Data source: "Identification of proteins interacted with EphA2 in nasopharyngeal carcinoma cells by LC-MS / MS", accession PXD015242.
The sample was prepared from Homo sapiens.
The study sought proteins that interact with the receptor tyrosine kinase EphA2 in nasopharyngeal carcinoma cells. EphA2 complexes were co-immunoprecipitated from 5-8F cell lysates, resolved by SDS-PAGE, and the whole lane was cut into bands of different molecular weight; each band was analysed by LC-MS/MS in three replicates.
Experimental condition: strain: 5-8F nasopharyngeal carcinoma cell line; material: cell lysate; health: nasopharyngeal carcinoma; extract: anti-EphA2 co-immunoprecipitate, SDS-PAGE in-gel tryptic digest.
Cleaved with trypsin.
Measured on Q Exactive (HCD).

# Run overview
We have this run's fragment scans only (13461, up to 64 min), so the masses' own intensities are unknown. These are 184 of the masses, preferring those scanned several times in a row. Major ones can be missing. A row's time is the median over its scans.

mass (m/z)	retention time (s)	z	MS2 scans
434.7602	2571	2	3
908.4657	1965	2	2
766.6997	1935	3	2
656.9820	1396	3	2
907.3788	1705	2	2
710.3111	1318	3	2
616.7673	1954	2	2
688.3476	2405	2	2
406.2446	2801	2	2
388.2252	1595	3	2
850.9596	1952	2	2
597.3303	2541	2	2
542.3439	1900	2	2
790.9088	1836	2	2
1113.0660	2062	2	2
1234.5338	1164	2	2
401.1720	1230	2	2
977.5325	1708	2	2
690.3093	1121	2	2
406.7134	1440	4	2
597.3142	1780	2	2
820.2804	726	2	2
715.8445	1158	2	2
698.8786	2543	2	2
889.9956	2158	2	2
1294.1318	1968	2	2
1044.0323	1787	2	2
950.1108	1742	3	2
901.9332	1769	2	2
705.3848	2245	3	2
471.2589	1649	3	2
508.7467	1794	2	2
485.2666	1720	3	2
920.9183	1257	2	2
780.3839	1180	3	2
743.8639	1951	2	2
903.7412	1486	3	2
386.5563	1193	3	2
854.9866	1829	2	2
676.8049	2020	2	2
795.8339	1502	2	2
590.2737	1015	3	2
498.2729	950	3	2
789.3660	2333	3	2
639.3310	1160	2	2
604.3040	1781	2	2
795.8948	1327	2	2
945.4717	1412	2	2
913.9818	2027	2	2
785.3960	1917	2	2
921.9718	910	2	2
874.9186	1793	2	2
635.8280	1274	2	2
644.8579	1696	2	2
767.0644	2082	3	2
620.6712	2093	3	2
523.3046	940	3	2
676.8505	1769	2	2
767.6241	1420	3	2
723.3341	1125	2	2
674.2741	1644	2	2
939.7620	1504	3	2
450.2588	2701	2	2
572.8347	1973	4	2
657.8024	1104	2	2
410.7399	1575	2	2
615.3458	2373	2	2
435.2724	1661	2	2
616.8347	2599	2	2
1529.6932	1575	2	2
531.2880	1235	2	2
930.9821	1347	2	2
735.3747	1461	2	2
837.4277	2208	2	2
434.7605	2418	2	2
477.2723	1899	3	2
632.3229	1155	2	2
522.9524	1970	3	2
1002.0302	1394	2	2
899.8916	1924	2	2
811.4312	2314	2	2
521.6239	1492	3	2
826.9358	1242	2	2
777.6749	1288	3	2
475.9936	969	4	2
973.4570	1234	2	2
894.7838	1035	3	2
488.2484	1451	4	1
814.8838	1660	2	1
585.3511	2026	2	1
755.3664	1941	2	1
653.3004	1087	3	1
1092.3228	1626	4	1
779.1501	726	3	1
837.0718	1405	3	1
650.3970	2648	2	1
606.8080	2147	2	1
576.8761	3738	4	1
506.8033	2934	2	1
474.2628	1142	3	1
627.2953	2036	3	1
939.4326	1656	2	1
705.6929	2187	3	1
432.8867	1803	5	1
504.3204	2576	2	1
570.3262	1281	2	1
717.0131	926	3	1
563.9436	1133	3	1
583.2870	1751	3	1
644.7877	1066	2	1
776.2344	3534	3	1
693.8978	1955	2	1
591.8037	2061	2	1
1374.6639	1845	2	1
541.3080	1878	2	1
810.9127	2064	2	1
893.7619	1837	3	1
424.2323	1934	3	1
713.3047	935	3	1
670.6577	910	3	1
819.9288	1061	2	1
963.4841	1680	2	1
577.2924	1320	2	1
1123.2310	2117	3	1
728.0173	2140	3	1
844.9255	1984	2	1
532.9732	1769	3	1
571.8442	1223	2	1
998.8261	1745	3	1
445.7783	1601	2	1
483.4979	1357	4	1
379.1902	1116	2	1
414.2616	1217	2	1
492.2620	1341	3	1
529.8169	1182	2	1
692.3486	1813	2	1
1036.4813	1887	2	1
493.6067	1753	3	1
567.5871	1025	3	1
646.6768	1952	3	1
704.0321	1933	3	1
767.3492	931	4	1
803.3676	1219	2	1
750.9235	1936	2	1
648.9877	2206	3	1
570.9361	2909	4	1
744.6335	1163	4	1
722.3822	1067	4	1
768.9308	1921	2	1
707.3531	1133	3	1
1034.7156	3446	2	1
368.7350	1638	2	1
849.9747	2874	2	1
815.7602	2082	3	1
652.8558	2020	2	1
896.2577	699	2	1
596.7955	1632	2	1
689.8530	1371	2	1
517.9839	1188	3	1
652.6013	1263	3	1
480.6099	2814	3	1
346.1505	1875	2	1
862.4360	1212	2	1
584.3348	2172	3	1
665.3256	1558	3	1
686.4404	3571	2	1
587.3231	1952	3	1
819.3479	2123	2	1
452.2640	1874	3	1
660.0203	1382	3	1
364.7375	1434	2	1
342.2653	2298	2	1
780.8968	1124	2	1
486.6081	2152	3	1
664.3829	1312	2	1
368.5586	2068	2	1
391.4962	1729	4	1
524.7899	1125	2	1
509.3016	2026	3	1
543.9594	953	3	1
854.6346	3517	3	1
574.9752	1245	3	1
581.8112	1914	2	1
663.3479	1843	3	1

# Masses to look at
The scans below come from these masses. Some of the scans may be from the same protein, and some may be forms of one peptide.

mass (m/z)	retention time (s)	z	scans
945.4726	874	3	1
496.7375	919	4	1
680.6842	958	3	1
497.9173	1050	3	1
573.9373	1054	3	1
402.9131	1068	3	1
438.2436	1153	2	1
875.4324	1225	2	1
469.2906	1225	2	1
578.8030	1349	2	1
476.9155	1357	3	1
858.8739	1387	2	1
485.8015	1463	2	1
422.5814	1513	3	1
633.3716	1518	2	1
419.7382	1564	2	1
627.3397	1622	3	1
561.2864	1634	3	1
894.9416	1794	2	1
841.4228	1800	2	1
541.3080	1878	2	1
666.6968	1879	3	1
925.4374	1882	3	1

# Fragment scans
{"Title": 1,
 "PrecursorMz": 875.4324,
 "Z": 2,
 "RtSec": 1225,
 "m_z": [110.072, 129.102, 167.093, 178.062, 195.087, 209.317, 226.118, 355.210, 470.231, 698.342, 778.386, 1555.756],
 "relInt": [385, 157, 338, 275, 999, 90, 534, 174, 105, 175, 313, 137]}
Candidate peptides:
* GHPQQDYLIIDDHAK [90%]
Annotation:
- b2, 195.087
- int(PQ), 226.118
- immonium H, 110.072
- a2, 167.093
- y13++, 778.386
- y6, 698.342
- y3, 355.210
- y1-H2O, 129.102
- y13, 1555.756
- y4, 470.231

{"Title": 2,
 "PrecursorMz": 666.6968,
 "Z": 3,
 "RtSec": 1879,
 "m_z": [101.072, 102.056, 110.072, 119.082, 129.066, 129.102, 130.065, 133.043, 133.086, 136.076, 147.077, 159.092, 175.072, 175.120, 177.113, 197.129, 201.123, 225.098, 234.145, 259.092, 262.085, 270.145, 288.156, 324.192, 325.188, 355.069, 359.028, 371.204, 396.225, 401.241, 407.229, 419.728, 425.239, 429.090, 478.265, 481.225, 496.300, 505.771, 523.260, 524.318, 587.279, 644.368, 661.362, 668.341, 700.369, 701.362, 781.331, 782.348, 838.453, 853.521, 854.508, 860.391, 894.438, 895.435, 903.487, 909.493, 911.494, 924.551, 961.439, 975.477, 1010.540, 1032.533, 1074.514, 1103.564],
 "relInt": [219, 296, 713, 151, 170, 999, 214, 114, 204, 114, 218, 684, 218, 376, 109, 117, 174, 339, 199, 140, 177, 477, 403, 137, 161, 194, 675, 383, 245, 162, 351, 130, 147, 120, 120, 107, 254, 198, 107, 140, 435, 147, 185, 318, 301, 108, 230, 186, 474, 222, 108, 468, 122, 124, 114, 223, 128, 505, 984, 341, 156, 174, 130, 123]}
Candidate peptides:
* SSLLKPLNAITC(+57.02)ISEHSK [99%]
Annotation:
- y1-H2O, 129.102
- y8, 961.439
- immonium H, 110.072
- b9, 924.551
- b3-H2O, 270.145
- y7, 860.391
- y5, 587.279
- b3, 288.156
- y3, 371.204
- y6, 700.369
- immonium E, 102.056
- int(PLNA), 396.225
- b8, 853.521
- b2, 175.072
- a2, 147.077
- y2, 234.145
- b4, 401.241
- int(PLN), 325.188
- y9, 1074.514
- immonium C(cam), 133.043
- y8++, 481.225

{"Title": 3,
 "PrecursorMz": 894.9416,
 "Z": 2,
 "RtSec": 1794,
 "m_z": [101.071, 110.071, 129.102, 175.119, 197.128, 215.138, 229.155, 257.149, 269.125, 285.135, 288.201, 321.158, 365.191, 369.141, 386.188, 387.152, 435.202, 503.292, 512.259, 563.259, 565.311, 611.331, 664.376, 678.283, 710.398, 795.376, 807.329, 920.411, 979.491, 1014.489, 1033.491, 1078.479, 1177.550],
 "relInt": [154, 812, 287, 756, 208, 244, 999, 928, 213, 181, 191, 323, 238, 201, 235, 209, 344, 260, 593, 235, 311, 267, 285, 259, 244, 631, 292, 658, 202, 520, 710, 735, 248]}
Candidate peptides:
* GGLHFVVPSVEGSM(+15.99)AER selected as M+1 [85%]
Annotation:
- immonium H, 110.071
- y1, 175.119
- y10, 1078.479
- b5, 512.259
- y10-CH4SO, 1014.489
- b6, 611.331
- y11, 1177.550
- b7, 710.398
- b4, 365.191

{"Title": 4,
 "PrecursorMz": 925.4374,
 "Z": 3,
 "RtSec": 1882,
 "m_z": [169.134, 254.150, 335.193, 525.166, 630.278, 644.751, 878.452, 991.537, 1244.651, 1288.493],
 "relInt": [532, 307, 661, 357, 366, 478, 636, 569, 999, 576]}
Candidate peptides:
* TRNEENEQDGDLEGPVIDESVLSTK [90%]
Annotation:
- y12, 1244.651
- y3, 335.193
- y8, 878.452
- b11, 1288.493
- y9, 991.537
- b11++, 644.751
- b5, 630.278
- int(GPV), 254.150

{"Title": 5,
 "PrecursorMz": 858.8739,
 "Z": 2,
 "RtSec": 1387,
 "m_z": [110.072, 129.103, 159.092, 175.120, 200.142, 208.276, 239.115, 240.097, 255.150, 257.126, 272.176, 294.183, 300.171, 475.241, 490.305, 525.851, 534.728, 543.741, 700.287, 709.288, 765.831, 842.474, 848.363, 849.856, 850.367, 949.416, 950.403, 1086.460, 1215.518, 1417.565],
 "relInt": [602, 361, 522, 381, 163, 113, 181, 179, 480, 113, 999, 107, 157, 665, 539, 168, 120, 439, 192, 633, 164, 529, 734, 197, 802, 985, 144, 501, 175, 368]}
Candidate peptides:
* WLSDEHTGNSDNWR [99%]
Annotation:
- a2, 272.176
- y8, 949.416
- precursor-NH3++, 850.367
- y7, 848.363
- y3, 475.241
- y12++, 709.288
- immonium H, 110.072
- immonium W, 159.092
- y9, 1086.460
- y9++, 543.741
- y1, 175.120
- y12, 1417.565
- precursor-H2O++, 849.856
- y12-H2O++, 700.287
- int(HT), 239.115
- y10, 1215.518
- y13++, 765.831
- b2, 300.171
- y9-H2O++, 534.728

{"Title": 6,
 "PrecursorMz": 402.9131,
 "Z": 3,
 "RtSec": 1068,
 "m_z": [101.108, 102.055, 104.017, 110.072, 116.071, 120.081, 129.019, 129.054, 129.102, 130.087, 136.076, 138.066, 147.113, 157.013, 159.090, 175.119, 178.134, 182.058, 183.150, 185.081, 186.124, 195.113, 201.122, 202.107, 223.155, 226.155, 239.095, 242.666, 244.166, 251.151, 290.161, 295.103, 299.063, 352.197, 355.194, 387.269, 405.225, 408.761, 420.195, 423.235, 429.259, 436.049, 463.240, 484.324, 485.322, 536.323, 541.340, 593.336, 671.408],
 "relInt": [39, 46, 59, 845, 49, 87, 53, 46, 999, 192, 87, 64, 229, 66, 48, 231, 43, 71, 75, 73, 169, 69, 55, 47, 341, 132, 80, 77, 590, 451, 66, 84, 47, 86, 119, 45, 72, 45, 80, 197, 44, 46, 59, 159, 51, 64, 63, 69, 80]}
Candidate peptides:
* HLTALGKLEPK [99%]
Annotation:
- y1-H2O, 129.102
- immonium H, 110.072
- y2, 244.166
- b2, 251.151
- a2, 223.155
- y1, 147.113
- b4, 423.235
- y1-NH3, 130.087
- int(GK), 186.124
- y2-H2O, 226.155
- y3-H2O, 355.194
- b3, 352.197
- y6, 671.408
- b4-H2O, 405.225
- b6, 593.336
- b5, 536.323
- immonium E, 102.055
- b8-H2O++, 408.761
- immonium K, 101.108

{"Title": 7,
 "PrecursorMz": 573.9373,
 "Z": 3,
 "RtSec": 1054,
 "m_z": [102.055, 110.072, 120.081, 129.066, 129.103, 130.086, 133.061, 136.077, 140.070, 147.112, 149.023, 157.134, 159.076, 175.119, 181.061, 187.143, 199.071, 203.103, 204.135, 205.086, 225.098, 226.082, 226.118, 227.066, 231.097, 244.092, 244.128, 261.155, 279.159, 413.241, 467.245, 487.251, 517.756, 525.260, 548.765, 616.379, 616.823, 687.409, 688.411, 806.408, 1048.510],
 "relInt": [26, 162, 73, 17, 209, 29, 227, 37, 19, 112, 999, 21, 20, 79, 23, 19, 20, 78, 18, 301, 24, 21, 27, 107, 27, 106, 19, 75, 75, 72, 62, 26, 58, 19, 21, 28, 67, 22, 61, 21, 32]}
Candidate peptides:
* DQEDALNQRYPENK [99%]
Annotation:
- y1-H2O, 129.103
- y1, 147.112
- b2-NH3, 227.066
- b2, 244.092
- y2, 261.155
- y10++, 616.823
- immonium Y, 136.077
- y8, 1048.510
- y1-NH3, 130.086
- immonium E, 102.055
- y4, 487.251
- y6, 806.408
- b2-H2O, 226.082
- y4++, 244.128

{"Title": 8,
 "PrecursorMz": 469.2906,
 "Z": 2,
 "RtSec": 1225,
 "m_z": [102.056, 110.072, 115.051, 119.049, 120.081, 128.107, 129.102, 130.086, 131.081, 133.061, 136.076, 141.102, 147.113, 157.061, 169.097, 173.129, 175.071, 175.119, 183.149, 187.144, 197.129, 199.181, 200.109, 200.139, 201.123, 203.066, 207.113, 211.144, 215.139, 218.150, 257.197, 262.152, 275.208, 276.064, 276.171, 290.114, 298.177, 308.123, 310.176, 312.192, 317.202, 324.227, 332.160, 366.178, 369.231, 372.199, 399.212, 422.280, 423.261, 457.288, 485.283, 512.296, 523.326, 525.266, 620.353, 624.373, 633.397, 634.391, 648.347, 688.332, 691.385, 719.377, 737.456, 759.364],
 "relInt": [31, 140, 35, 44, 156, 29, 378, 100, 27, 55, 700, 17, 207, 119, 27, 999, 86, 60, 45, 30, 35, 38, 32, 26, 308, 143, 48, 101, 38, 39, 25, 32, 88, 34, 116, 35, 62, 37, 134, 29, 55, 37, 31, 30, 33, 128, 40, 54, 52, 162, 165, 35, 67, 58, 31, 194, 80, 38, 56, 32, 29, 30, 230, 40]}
Candidate peptides:
* SLLTTFKK [99%]
Annotation:
- a2, 173.129
- y1-H2O, 129.102
- b2, 201.123
- y6, 737.456
- y1, 147.113
- y5, 624.373
- immonium F, 120.081
- y1-NH3, 130.086
- y2, 275.208
- y4, 523.326
- y3, 422.280
- y6++, 369.231
- y2-H2O, 257.197

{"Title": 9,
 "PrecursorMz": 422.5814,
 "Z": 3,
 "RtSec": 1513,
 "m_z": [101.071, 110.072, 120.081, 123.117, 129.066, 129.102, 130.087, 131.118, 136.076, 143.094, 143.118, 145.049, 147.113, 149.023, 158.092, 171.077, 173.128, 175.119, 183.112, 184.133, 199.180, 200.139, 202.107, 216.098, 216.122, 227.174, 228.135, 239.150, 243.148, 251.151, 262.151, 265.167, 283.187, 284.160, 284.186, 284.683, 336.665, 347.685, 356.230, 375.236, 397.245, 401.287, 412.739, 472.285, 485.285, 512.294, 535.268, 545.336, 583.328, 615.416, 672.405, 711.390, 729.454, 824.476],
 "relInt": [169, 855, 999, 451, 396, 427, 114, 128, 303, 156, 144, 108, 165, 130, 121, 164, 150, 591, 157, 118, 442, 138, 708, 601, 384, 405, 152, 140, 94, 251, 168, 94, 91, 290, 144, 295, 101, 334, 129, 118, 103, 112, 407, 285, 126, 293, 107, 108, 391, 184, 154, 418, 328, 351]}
Candidate peptides:
* TNLLLQAHLSR [99%]
Annotation:
- immonium H, 110.072
- b2, 216.098
- y1, 175.119
- y6, 711.390
- y7++, 412.739
- y5, 583.328
- y7, 824.476
- y6-NH3++, 347.685
- y4, 512.294
- immonium Q, 101.071
- y2, 262.151
- y1-NH3, 158.092
- y3, 375.236

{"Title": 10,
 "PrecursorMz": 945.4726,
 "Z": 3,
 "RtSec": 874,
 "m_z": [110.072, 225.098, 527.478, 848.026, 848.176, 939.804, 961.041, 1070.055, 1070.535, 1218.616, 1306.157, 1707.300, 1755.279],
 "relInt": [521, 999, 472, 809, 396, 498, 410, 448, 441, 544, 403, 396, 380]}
Candidate peptides:
* HSSSPLSPGGPTHLTKPTTTSSSERER [60%]
Annotation:
- b2, 225.098
- y23++, 1218.616
- immonium H, 110.072
- precursor-NH3+++, 939.804
- y20++, 1070.055

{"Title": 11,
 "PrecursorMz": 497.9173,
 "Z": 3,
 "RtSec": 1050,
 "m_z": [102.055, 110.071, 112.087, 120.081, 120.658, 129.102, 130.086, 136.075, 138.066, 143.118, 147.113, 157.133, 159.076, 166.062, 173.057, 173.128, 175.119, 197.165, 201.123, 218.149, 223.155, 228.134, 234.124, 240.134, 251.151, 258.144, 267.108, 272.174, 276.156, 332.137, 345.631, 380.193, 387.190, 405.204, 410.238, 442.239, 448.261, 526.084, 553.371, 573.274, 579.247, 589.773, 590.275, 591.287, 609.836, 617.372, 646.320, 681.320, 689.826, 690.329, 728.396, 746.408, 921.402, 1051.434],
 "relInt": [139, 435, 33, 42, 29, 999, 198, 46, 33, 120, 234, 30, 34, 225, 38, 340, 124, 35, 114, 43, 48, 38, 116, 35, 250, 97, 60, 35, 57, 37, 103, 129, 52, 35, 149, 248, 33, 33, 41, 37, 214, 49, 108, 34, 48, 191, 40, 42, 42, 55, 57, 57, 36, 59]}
Candidate peptides:
* ISLKEENVC(+71.04)EEK [90%]
Annotation:
- y1-H2O, 129.102
- a2, 173.128
- y1, 147.113
- y4, 579.247
- y1-NH3, 130.086
- immonium E, 102.055
- b2, 201.123
- y2-H2O, 258.144
- y2, 276.156
- y11++ isotope, 690.329
- y3-H2O, 387.190
- y9++, 589.773
- y11-NH3++, 681.320
- y11++, 689.826
- y10++, 646.320
- y7, 921.402
- y3, 405.204

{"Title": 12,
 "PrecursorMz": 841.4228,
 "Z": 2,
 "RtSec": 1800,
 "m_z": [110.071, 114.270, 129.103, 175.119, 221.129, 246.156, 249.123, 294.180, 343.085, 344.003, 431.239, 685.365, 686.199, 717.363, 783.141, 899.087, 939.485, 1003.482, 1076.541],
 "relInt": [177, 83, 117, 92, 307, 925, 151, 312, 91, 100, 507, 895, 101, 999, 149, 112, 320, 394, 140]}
Candidate peptides:
* TFPPVHPLDVM(+15.99)ADAR [90%]
Annotation:
- y13++, 717.363
- y2, 246.156
- y13-CH4SO++, 685.365
- int(PPVH), 431.239
- y9, 1003.482
- y9-CH4SO, 939.485
- int(PPV), 294.180
- a2, 221.129
- immonium H, 110.071
- b2, 249.123
- y10-CH4SO, 1076.541
- y1, 175.119

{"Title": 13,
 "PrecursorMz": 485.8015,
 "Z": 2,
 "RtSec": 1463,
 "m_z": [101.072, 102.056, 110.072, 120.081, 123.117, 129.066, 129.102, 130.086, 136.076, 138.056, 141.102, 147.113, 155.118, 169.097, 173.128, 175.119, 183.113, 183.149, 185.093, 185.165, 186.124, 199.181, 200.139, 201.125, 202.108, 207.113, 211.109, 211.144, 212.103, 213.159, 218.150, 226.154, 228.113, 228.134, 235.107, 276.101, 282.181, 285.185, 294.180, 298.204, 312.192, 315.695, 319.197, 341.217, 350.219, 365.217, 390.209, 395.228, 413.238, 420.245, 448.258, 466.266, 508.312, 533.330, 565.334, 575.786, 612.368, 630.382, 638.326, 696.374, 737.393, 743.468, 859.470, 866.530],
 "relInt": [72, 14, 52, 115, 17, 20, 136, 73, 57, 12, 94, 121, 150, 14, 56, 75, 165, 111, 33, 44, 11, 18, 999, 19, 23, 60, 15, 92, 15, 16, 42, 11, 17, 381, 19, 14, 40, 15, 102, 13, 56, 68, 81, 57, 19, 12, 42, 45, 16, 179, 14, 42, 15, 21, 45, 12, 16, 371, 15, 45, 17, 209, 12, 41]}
Candidate peptides:
* NILPITTAK [99%]
Annotation:
- a2, 200.139
- b2, 228.134
- y6, 630.382
- y7, 743.468
- y4, 420.245
- y1-H2O, 129.102
- y1, 147.113
- int(LP-CO), 183.149
- int(PIT-H2O), 294.180
- int(LP), 211.144
- y3, 319.197
- y1-NH3, 130.086
- y6++, 315.695
- b3, 341.217
- int(PIT), 312.192
- y2, 218.150
- y5, 533.330
- y2-NH3, 201.125
- y6-H2O, 612.368
- int(PITT), 413.238
- b2-NH3, 211.109

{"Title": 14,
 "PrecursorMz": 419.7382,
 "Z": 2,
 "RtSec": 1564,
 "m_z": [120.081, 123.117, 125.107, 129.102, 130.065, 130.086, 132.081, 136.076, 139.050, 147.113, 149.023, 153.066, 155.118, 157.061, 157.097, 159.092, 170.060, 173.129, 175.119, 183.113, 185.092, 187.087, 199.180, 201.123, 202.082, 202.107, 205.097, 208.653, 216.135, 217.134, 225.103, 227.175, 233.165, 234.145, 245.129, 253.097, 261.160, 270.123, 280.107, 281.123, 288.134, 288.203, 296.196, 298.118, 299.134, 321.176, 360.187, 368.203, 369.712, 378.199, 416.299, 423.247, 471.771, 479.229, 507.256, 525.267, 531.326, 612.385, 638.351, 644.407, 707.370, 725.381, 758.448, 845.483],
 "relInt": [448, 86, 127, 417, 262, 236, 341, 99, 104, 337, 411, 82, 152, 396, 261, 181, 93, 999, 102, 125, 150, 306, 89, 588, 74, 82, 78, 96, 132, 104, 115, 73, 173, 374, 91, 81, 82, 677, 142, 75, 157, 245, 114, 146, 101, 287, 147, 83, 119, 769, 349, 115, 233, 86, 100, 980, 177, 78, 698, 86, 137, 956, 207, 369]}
Candidate peptides:
* LSLFGSSK [99%]
Annotation:
- a2, 173.129
- y5, 525.267
- y7, 725.381
- y4, 378.199
- y6, 638.351
- b2, 201.123
- immonium F, 120.081
- y1-H2O, 129.102
- y2, 234.145
- y1, 147.113
- y3, 321.176
- y1-NH3, 130.086
- int(LF-CO), 233.165
- y4-H2O, 360.187
- y7-H2O, 707.370
- y2-H2O, 216.135
- b2-H2O, 183.113
- b3-H2O, 296.196
- y5-H2O, 507.256
- int(LF), 261.160
- int(FG), 205.097
Probable second peptide in the scan: EWPSNLDLRK (3+), giving y3 416.299, y4 531.326, y5 644.407, y6 758.448, y7 845.483

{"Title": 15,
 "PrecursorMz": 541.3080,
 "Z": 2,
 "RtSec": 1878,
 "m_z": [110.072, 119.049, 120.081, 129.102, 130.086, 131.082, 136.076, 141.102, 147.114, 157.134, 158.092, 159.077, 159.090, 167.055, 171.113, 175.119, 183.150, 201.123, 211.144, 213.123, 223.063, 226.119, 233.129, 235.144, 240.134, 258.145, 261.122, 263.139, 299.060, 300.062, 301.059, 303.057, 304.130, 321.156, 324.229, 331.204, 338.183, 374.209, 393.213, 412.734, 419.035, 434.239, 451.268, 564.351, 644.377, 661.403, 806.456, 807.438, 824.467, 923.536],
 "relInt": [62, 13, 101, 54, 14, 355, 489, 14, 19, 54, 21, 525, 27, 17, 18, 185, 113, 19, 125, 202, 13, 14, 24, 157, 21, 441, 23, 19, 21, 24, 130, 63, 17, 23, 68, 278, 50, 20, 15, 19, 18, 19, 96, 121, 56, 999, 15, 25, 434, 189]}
Candidate peptides:
* SAVYPLLYR [99%]
Annotation:
- y5, 661.403
- b2, 159.077
- immonium Y, 136.076
- b3, 258.145
- y6, 824.467
- a2, 131.082
- y5++, 331.204
- y7, 923.536
- y1, 175.119
- int(VY-CO), 235.144
- int(PL), 211.144
- y4, 564.351
- int(PL-CO), 183.150
- y3, 451.268
- int(PLL), 324.229
- y5-NH3, 644.377
- y2, 338.183
- y6-NH3, 807.438
- int(YP-CO), 233.129
- int(YP), 261.122
- y2-NH3, 321.156
- y1-NH3, 158.092
- b3-H2O, 240.134
- int(YPL), 374.209
- y3-NH3, 434.239
- int(VY), 263.139
- y6++, 412.734
- int(AV), 171.113

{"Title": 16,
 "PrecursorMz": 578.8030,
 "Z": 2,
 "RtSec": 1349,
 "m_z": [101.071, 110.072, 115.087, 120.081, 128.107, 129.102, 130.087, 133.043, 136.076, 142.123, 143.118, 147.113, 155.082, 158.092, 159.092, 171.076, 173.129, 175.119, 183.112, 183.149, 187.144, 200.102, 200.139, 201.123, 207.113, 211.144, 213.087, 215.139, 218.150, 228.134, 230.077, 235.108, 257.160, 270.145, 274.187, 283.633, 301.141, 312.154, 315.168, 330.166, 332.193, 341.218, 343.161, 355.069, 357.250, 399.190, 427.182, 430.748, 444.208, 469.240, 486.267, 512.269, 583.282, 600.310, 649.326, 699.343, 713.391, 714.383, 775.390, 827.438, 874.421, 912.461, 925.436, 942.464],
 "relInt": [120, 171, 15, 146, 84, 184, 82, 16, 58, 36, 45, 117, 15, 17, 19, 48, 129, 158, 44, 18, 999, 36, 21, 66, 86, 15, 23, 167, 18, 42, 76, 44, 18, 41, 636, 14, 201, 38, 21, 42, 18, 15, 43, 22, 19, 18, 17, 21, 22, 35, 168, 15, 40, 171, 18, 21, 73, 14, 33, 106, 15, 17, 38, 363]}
Candidate peptides:
* TLDNLNPDVR [99%]
Annotation:
- a2, 187.144
- y2, 274.187
- y8, 942.464
- y5, 600.310
- y4, 486.267
- b2, 215.139
- y1, 175.119
- y7, 827.438
- int(DN), 230.077
- y6, 713.391
- int(LDN), 343.161
- int(NL), 228.134
- b3, 330.166
- y5-NH3, 583.282
- y8-NH3, 925.436
- b3-H2O, 312.154
- y4-NH3, 469.240
- int(PD), 213.087
- b4, 444.208
- int(NL-CO), 200.139
- y2-NH3, 257.160
- y1-NH3, 158.092
- b4-NH3, 427.182

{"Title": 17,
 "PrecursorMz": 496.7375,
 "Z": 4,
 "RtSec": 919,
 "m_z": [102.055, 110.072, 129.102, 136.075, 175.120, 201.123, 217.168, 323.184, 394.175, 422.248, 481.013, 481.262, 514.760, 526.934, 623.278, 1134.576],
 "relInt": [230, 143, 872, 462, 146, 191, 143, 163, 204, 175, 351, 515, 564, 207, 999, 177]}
Candidate peptides:
* KGHVLSYEGGM(+15.99)SVTQC(+57.02)SK [90%]
Annotation:
- y5, 623.278
- y1-H2O, 129.102
- b10++, 514.760
- immonium Y, 136.075
- immonium E, 102.055
- y3, 394.175
- int(LS), 201.123
- b4, 422.248
- b3, 323.184
- immonium H, 110.072

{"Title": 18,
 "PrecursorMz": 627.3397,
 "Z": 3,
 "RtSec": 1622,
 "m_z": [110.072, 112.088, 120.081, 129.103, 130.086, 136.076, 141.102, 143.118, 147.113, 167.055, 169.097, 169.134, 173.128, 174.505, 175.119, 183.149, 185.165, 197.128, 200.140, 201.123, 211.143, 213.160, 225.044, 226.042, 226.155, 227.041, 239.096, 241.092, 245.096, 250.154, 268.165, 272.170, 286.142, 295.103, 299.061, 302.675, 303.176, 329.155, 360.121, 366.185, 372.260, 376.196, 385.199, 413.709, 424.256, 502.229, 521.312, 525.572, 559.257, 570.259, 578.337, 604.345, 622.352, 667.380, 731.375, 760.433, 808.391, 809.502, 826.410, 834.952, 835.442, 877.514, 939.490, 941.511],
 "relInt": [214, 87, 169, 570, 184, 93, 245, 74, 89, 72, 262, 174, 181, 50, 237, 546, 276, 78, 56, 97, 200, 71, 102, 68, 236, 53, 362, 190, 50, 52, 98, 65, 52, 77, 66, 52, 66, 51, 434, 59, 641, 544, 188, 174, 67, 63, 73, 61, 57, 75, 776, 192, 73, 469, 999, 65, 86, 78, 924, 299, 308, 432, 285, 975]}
Candidate peptides:
* APVGPVTM(+15.99)GLPLPM(+15.99)DPKK [98%]
Annotation:
- y6, 731.375
- y8, 941.511
- b9, 826.410
- y3, 372.260
- y1-H2O, 129.103
- y6-CH4SO, 667.380
- int(PM(+15.99)D), 360.121
- y8-CH4SO, 877.514
- b10, 939.490
- b2, 169.097
- a2, 141.102
- b7-H2O, 604.345
- y1-NH3, 130.086
- b3, 268.165
- y1, 147.113
- b9-H2O, 808.391
- int(PLPM(+15.99)D), 570.259
- b6, 521.312
- b7, 622.352
- int(PVTM(+15.99)G), 502.229
- y6++, 366.185
- b3-H2O, 250.154

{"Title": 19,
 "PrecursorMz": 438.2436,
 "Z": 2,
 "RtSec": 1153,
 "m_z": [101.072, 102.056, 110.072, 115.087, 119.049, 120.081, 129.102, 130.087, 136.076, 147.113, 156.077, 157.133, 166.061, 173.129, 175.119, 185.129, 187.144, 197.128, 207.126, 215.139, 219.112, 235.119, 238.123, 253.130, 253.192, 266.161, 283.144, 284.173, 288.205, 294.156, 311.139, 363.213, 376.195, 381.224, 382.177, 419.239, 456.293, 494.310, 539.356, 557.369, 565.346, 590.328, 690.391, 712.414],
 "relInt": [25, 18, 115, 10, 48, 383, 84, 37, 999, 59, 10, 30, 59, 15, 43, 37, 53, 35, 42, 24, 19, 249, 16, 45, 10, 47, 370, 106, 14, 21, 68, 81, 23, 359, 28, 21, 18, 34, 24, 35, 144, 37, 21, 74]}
Candidate peptides:
* YFALPHK [99%]
Annotation:
- immonium Y, 136.076
- immonium F, 120.081
- a2, 283.144
- y3, 381.224
- int(PH), 235.119
- y5, 565.346
- immonium H, 110.072
- y2, 284.173
- y1-H2O, 129.102
- y3-H2O, 363.213
- y6, 712.414
- b2, 311.139
- y1, 147.113
- y2-H2O, 266.161
- int(PH-CO), 207.126
- int(AL), 185.129
- y1-NH3, 130.087
- y4, 494.310
- int(AL-CO), 157.133
- b3, 382.177
- int(ALPH), 419.239
- int(FA), 219.112

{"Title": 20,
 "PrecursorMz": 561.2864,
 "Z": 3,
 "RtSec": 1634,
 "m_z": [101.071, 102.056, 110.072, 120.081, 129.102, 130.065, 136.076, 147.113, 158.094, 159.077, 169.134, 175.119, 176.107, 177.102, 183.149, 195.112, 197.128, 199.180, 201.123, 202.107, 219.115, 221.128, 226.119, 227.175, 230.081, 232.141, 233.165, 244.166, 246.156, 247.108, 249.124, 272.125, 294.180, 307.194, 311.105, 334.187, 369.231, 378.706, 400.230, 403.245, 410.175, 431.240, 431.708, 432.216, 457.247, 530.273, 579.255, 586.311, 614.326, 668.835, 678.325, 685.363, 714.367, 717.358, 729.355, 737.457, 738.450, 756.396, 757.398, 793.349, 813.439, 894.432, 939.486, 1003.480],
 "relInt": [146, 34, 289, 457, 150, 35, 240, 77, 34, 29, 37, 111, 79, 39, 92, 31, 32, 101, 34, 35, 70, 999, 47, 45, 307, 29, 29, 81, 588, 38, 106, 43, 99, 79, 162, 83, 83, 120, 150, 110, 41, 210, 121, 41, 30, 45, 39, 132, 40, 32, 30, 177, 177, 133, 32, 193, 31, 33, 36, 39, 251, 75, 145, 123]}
The same neutral mass as scan 12, at another charge, but 3 min earlier. Recurring here: that scan's b2, y1, y2, y9 and y13++.
Candidate peptides:
* TFPPVHPLDVM(+15.99)ADAR [99%]
Annotation:
- a2, 221.128
- y2, 246.156
- immonium F, 120.081
- immonium H, 110.072
- int(PPVH), 431.240
- y13-CH4SO++, 685.363
- y9-CH4SO, 939.486
- y13++, 717.358
- y9, 1003.480
- y1, 175.119
- b2, 249.124
- int(PPV), 294.180
- int(PVH), 334.187
- y4, 432.216
- y6-CH4SO, 614.326
- y5, 579.255
- y7, 793.349
- y1-NH3, 158.094
- y7-CH4SO, 729.355
- y12++, 668.835
- y6, 678.325
Probable second peptide in the scan: YM(+15.99)VQWPGAR (2+), giving b2 311.105, y4 400.230, b3 410.175, y5 586.311, y6 714.367, y7 813.439

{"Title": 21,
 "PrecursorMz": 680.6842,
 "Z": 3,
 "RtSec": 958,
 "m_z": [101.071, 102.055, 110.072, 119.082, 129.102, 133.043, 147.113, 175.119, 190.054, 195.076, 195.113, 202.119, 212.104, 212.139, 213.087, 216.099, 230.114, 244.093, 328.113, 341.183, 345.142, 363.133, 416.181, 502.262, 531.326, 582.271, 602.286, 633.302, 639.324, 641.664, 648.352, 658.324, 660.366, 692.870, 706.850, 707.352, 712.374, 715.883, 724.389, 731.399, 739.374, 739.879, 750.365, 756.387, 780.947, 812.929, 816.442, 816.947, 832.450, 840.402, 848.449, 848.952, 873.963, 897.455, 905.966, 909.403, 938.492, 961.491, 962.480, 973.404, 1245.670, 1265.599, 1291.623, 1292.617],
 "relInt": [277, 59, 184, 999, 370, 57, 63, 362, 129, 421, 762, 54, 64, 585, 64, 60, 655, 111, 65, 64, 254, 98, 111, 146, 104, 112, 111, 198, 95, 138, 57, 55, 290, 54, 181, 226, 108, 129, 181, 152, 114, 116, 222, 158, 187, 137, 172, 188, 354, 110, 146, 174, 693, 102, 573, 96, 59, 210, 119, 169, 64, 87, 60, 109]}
Candidate peptides:
* TQDALQQRPSVLHNTGM(+15.99)K [90%]
Annotation:
- b16++, 873.963
- b2, 230.114
- y16++, 905.966
- y1-H2O, 129.102
- b12-H2O++, 660.366
- immonium Q, 101.071
- b3, 345.142
- y17-NH3++, 961.491
- immonium H, 110.072
- y13-CH4SO++, 724.389
- y15++ isotope, 848.952
- y13++, 756.387
- y5-CH4SO, 502.262
- y15++, 848.449
- y14++, 812.929
- b4, 416.181
- y8-H2O, 897.455
- y6-CH4SO, 639.324
- b3-NH3, 328.113
- b2-NH3, 213.087
- b2-H2O, 212.104
- y1, 147.113
- a2, 202.119

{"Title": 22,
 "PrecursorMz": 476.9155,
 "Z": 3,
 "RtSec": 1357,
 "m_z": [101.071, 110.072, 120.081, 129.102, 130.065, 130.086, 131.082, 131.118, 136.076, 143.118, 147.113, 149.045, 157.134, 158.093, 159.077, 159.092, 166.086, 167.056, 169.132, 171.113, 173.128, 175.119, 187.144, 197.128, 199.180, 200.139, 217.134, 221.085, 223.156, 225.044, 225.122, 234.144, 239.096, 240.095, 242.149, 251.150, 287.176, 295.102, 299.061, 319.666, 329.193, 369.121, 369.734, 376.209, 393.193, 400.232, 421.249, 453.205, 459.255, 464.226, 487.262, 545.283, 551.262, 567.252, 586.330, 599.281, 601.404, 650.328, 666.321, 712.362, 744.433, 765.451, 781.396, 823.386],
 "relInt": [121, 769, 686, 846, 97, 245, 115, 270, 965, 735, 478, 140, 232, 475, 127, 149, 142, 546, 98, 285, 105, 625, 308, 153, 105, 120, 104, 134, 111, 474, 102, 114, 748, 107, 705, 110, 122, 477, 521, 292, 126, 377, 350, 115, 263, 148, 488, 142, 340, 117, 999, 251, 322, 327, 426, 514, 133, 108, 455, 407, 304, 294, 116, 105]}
Candidate peptides:
* TDVHNVLVSAAM(+15.99)R [99%]
Annotation:
- y5-CH4SO, 487.262
- immonium H, 110.072
- y1, 175.119
- y1-NH3, 158.093
- b6, 666.321
- y6-CH4SO, 586.330
- b5, 567.252
- y5, 551.262
- y3, 393.193
- b11-H2O++, 545.283
- y4-CH4SO, 400.232
- b4, 453.205
- y3-CH4SO, 329.193
- y4, 464.226
- y6, 650.328

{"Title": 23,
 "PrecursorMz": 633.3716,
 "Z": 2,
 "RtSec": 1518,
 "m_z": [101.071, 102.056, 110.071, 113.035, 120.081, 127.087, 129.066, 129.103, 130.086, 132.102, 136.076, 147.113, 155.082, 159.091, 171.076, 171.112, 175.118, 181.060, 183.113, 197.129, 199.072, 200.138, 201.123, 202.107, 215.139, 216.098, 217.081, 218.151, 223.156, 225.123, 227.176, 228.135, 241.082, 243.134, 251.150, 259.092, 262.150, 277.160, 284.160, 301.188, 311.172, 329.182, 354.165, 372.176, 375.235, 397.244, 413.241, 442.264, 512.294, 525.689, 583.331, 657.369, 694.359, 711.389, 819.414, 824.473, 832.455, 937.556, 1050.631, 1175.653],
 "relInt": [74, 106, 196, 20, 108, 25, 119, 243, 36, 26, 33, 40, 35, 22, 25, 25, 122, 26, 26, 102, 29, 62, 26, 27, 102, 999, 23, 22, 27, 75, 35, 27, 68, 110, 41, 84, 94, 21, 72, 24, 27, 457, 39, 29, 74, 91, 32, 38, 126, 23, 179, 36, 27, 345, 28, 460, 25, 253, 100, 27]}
The same neutral mass as scan 9, in a different charge state and at about the same time. Recurring here: that scan's b2, y1, y2, y3, y4, y5, y6 and y7.
Candidate peptides:
* TNLLLQAHLSR [99%]
Annotation:
- b2, 216.098
- y7, 824.473
- b3, 329.182
- y6, 711.389
- y8, 937.556
- immonium H, 110.071
- y5, 583.331
- y4, 512.294
- y1, 175.118
- y9, 1050.631
- y2, 262.150
- immonium Q, 101.071
- y3, 375.235
- int(NL-CO), 200.138
- int(HL), 251.150
- b4, 442.264
- int(LL), 227.176
- b2-NH3, 199.072
- y6-NH3, 694.359
- int(HL-CO), 223.156
- int(NL), 228.135
- b3-H2O, 311.172
- int(LS), 201.123
- int(LS-H2O), 183.113
- a3, 301.188

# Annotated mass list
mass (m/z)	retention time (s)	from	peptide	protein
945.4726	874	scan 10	HSSSPLSPGGPTHLTKPTTTSSSERER (uncertain)	NCOR2, if the peptide is right
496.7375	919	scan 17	KGHVLSYEGGM(+15.99)SVTQC(+57.02)SK	NCOR2
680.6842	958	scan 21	TQDALQQRPSVLHNTGM(+15.99)K	NCOR2
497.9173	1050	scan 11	ISLKEENVC(+71.04)EEK	TUT7
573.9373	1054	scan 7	DQEDALNQRYPENK	TUT7
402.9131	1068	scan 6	HLTALGKLEPK	TUT7
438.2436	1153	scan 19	YFALPHK	TUT7
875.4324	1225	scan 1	GHPQQDYLIIDDHAK	TUT7
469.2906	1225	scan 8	SLLTTFKK	TUT7
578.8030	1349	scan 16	TLDNLNPDVR	TAF2
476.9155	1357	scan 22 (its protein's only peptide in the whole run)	TDVHNVLVSAAM(+15.99)R	ERCC6 (or a close relative) (rests on one peptide)
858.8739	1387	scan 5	WLSDEHTGNSDNWR	TUT7
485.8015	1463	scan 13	NILPITTAK	TUT7 (or a close relative)
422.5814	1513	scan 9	TNLLLQAHLSR	SNRNP200
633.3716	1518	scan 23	TNLLLQAHLSR	SNRNP200
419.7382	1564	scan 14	LSLFGSSK	TUT7
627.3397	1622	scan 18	APVGPVTM(+15.99)GLPLPM(+15.99)DPKK	NCOR2
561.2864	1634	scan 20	TFPPVHPLDVM(+15.99)ADAR	NCOR2
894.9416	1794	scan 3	GGLHFVVPSVEGSM(+15.99)AER selected as M+1	TAF2
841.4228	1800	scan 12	TFPPVHPLDVM(+15.99)ADAR	NCOR2
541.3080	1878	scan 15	SAVYPLLYR	NCOR2
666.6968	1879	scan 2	SSLLKPLNAITC(+57.02)ISEHSK	TUT7
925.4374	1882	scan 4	TRNEENEQDGDLEGPVIDESVLSTK	TUT7

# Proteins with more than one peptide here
- Scans 1, 2, 4, 5, 6, 7, 8, 11, 13, 14 and 19: 11 peptides of Terminal uridylyltransferase 7 (TUT7, Q5VYS8). These scans cover residues 27-41, 101-114, 188-212, 422-432, 628-634, 638-655, 926-937, 1042-1049, 1095-1103, 1262-1269 and 1371-1384 of its 1495 residues. 1 of the peptides could also come from a close relative.
- Scans 3 and 16: 2 peptides of Transcription initiation factor TFIID subunit 2 (TAF2, Q6P1X5). These scans cover residues 157-173 and 818-827 of its 1199 residues.
- Scans 12, 15, 17, 18, 20 and 21: 5 peptides of Nuclear receptor corepressor 2 (NCOR2, Q9Y618). These scans cover residues 1143-1160, 1274-1291, 1483-1497, 1864-1881 and 2236-2244 of its 2514 residues. Scan 10 may belong here too.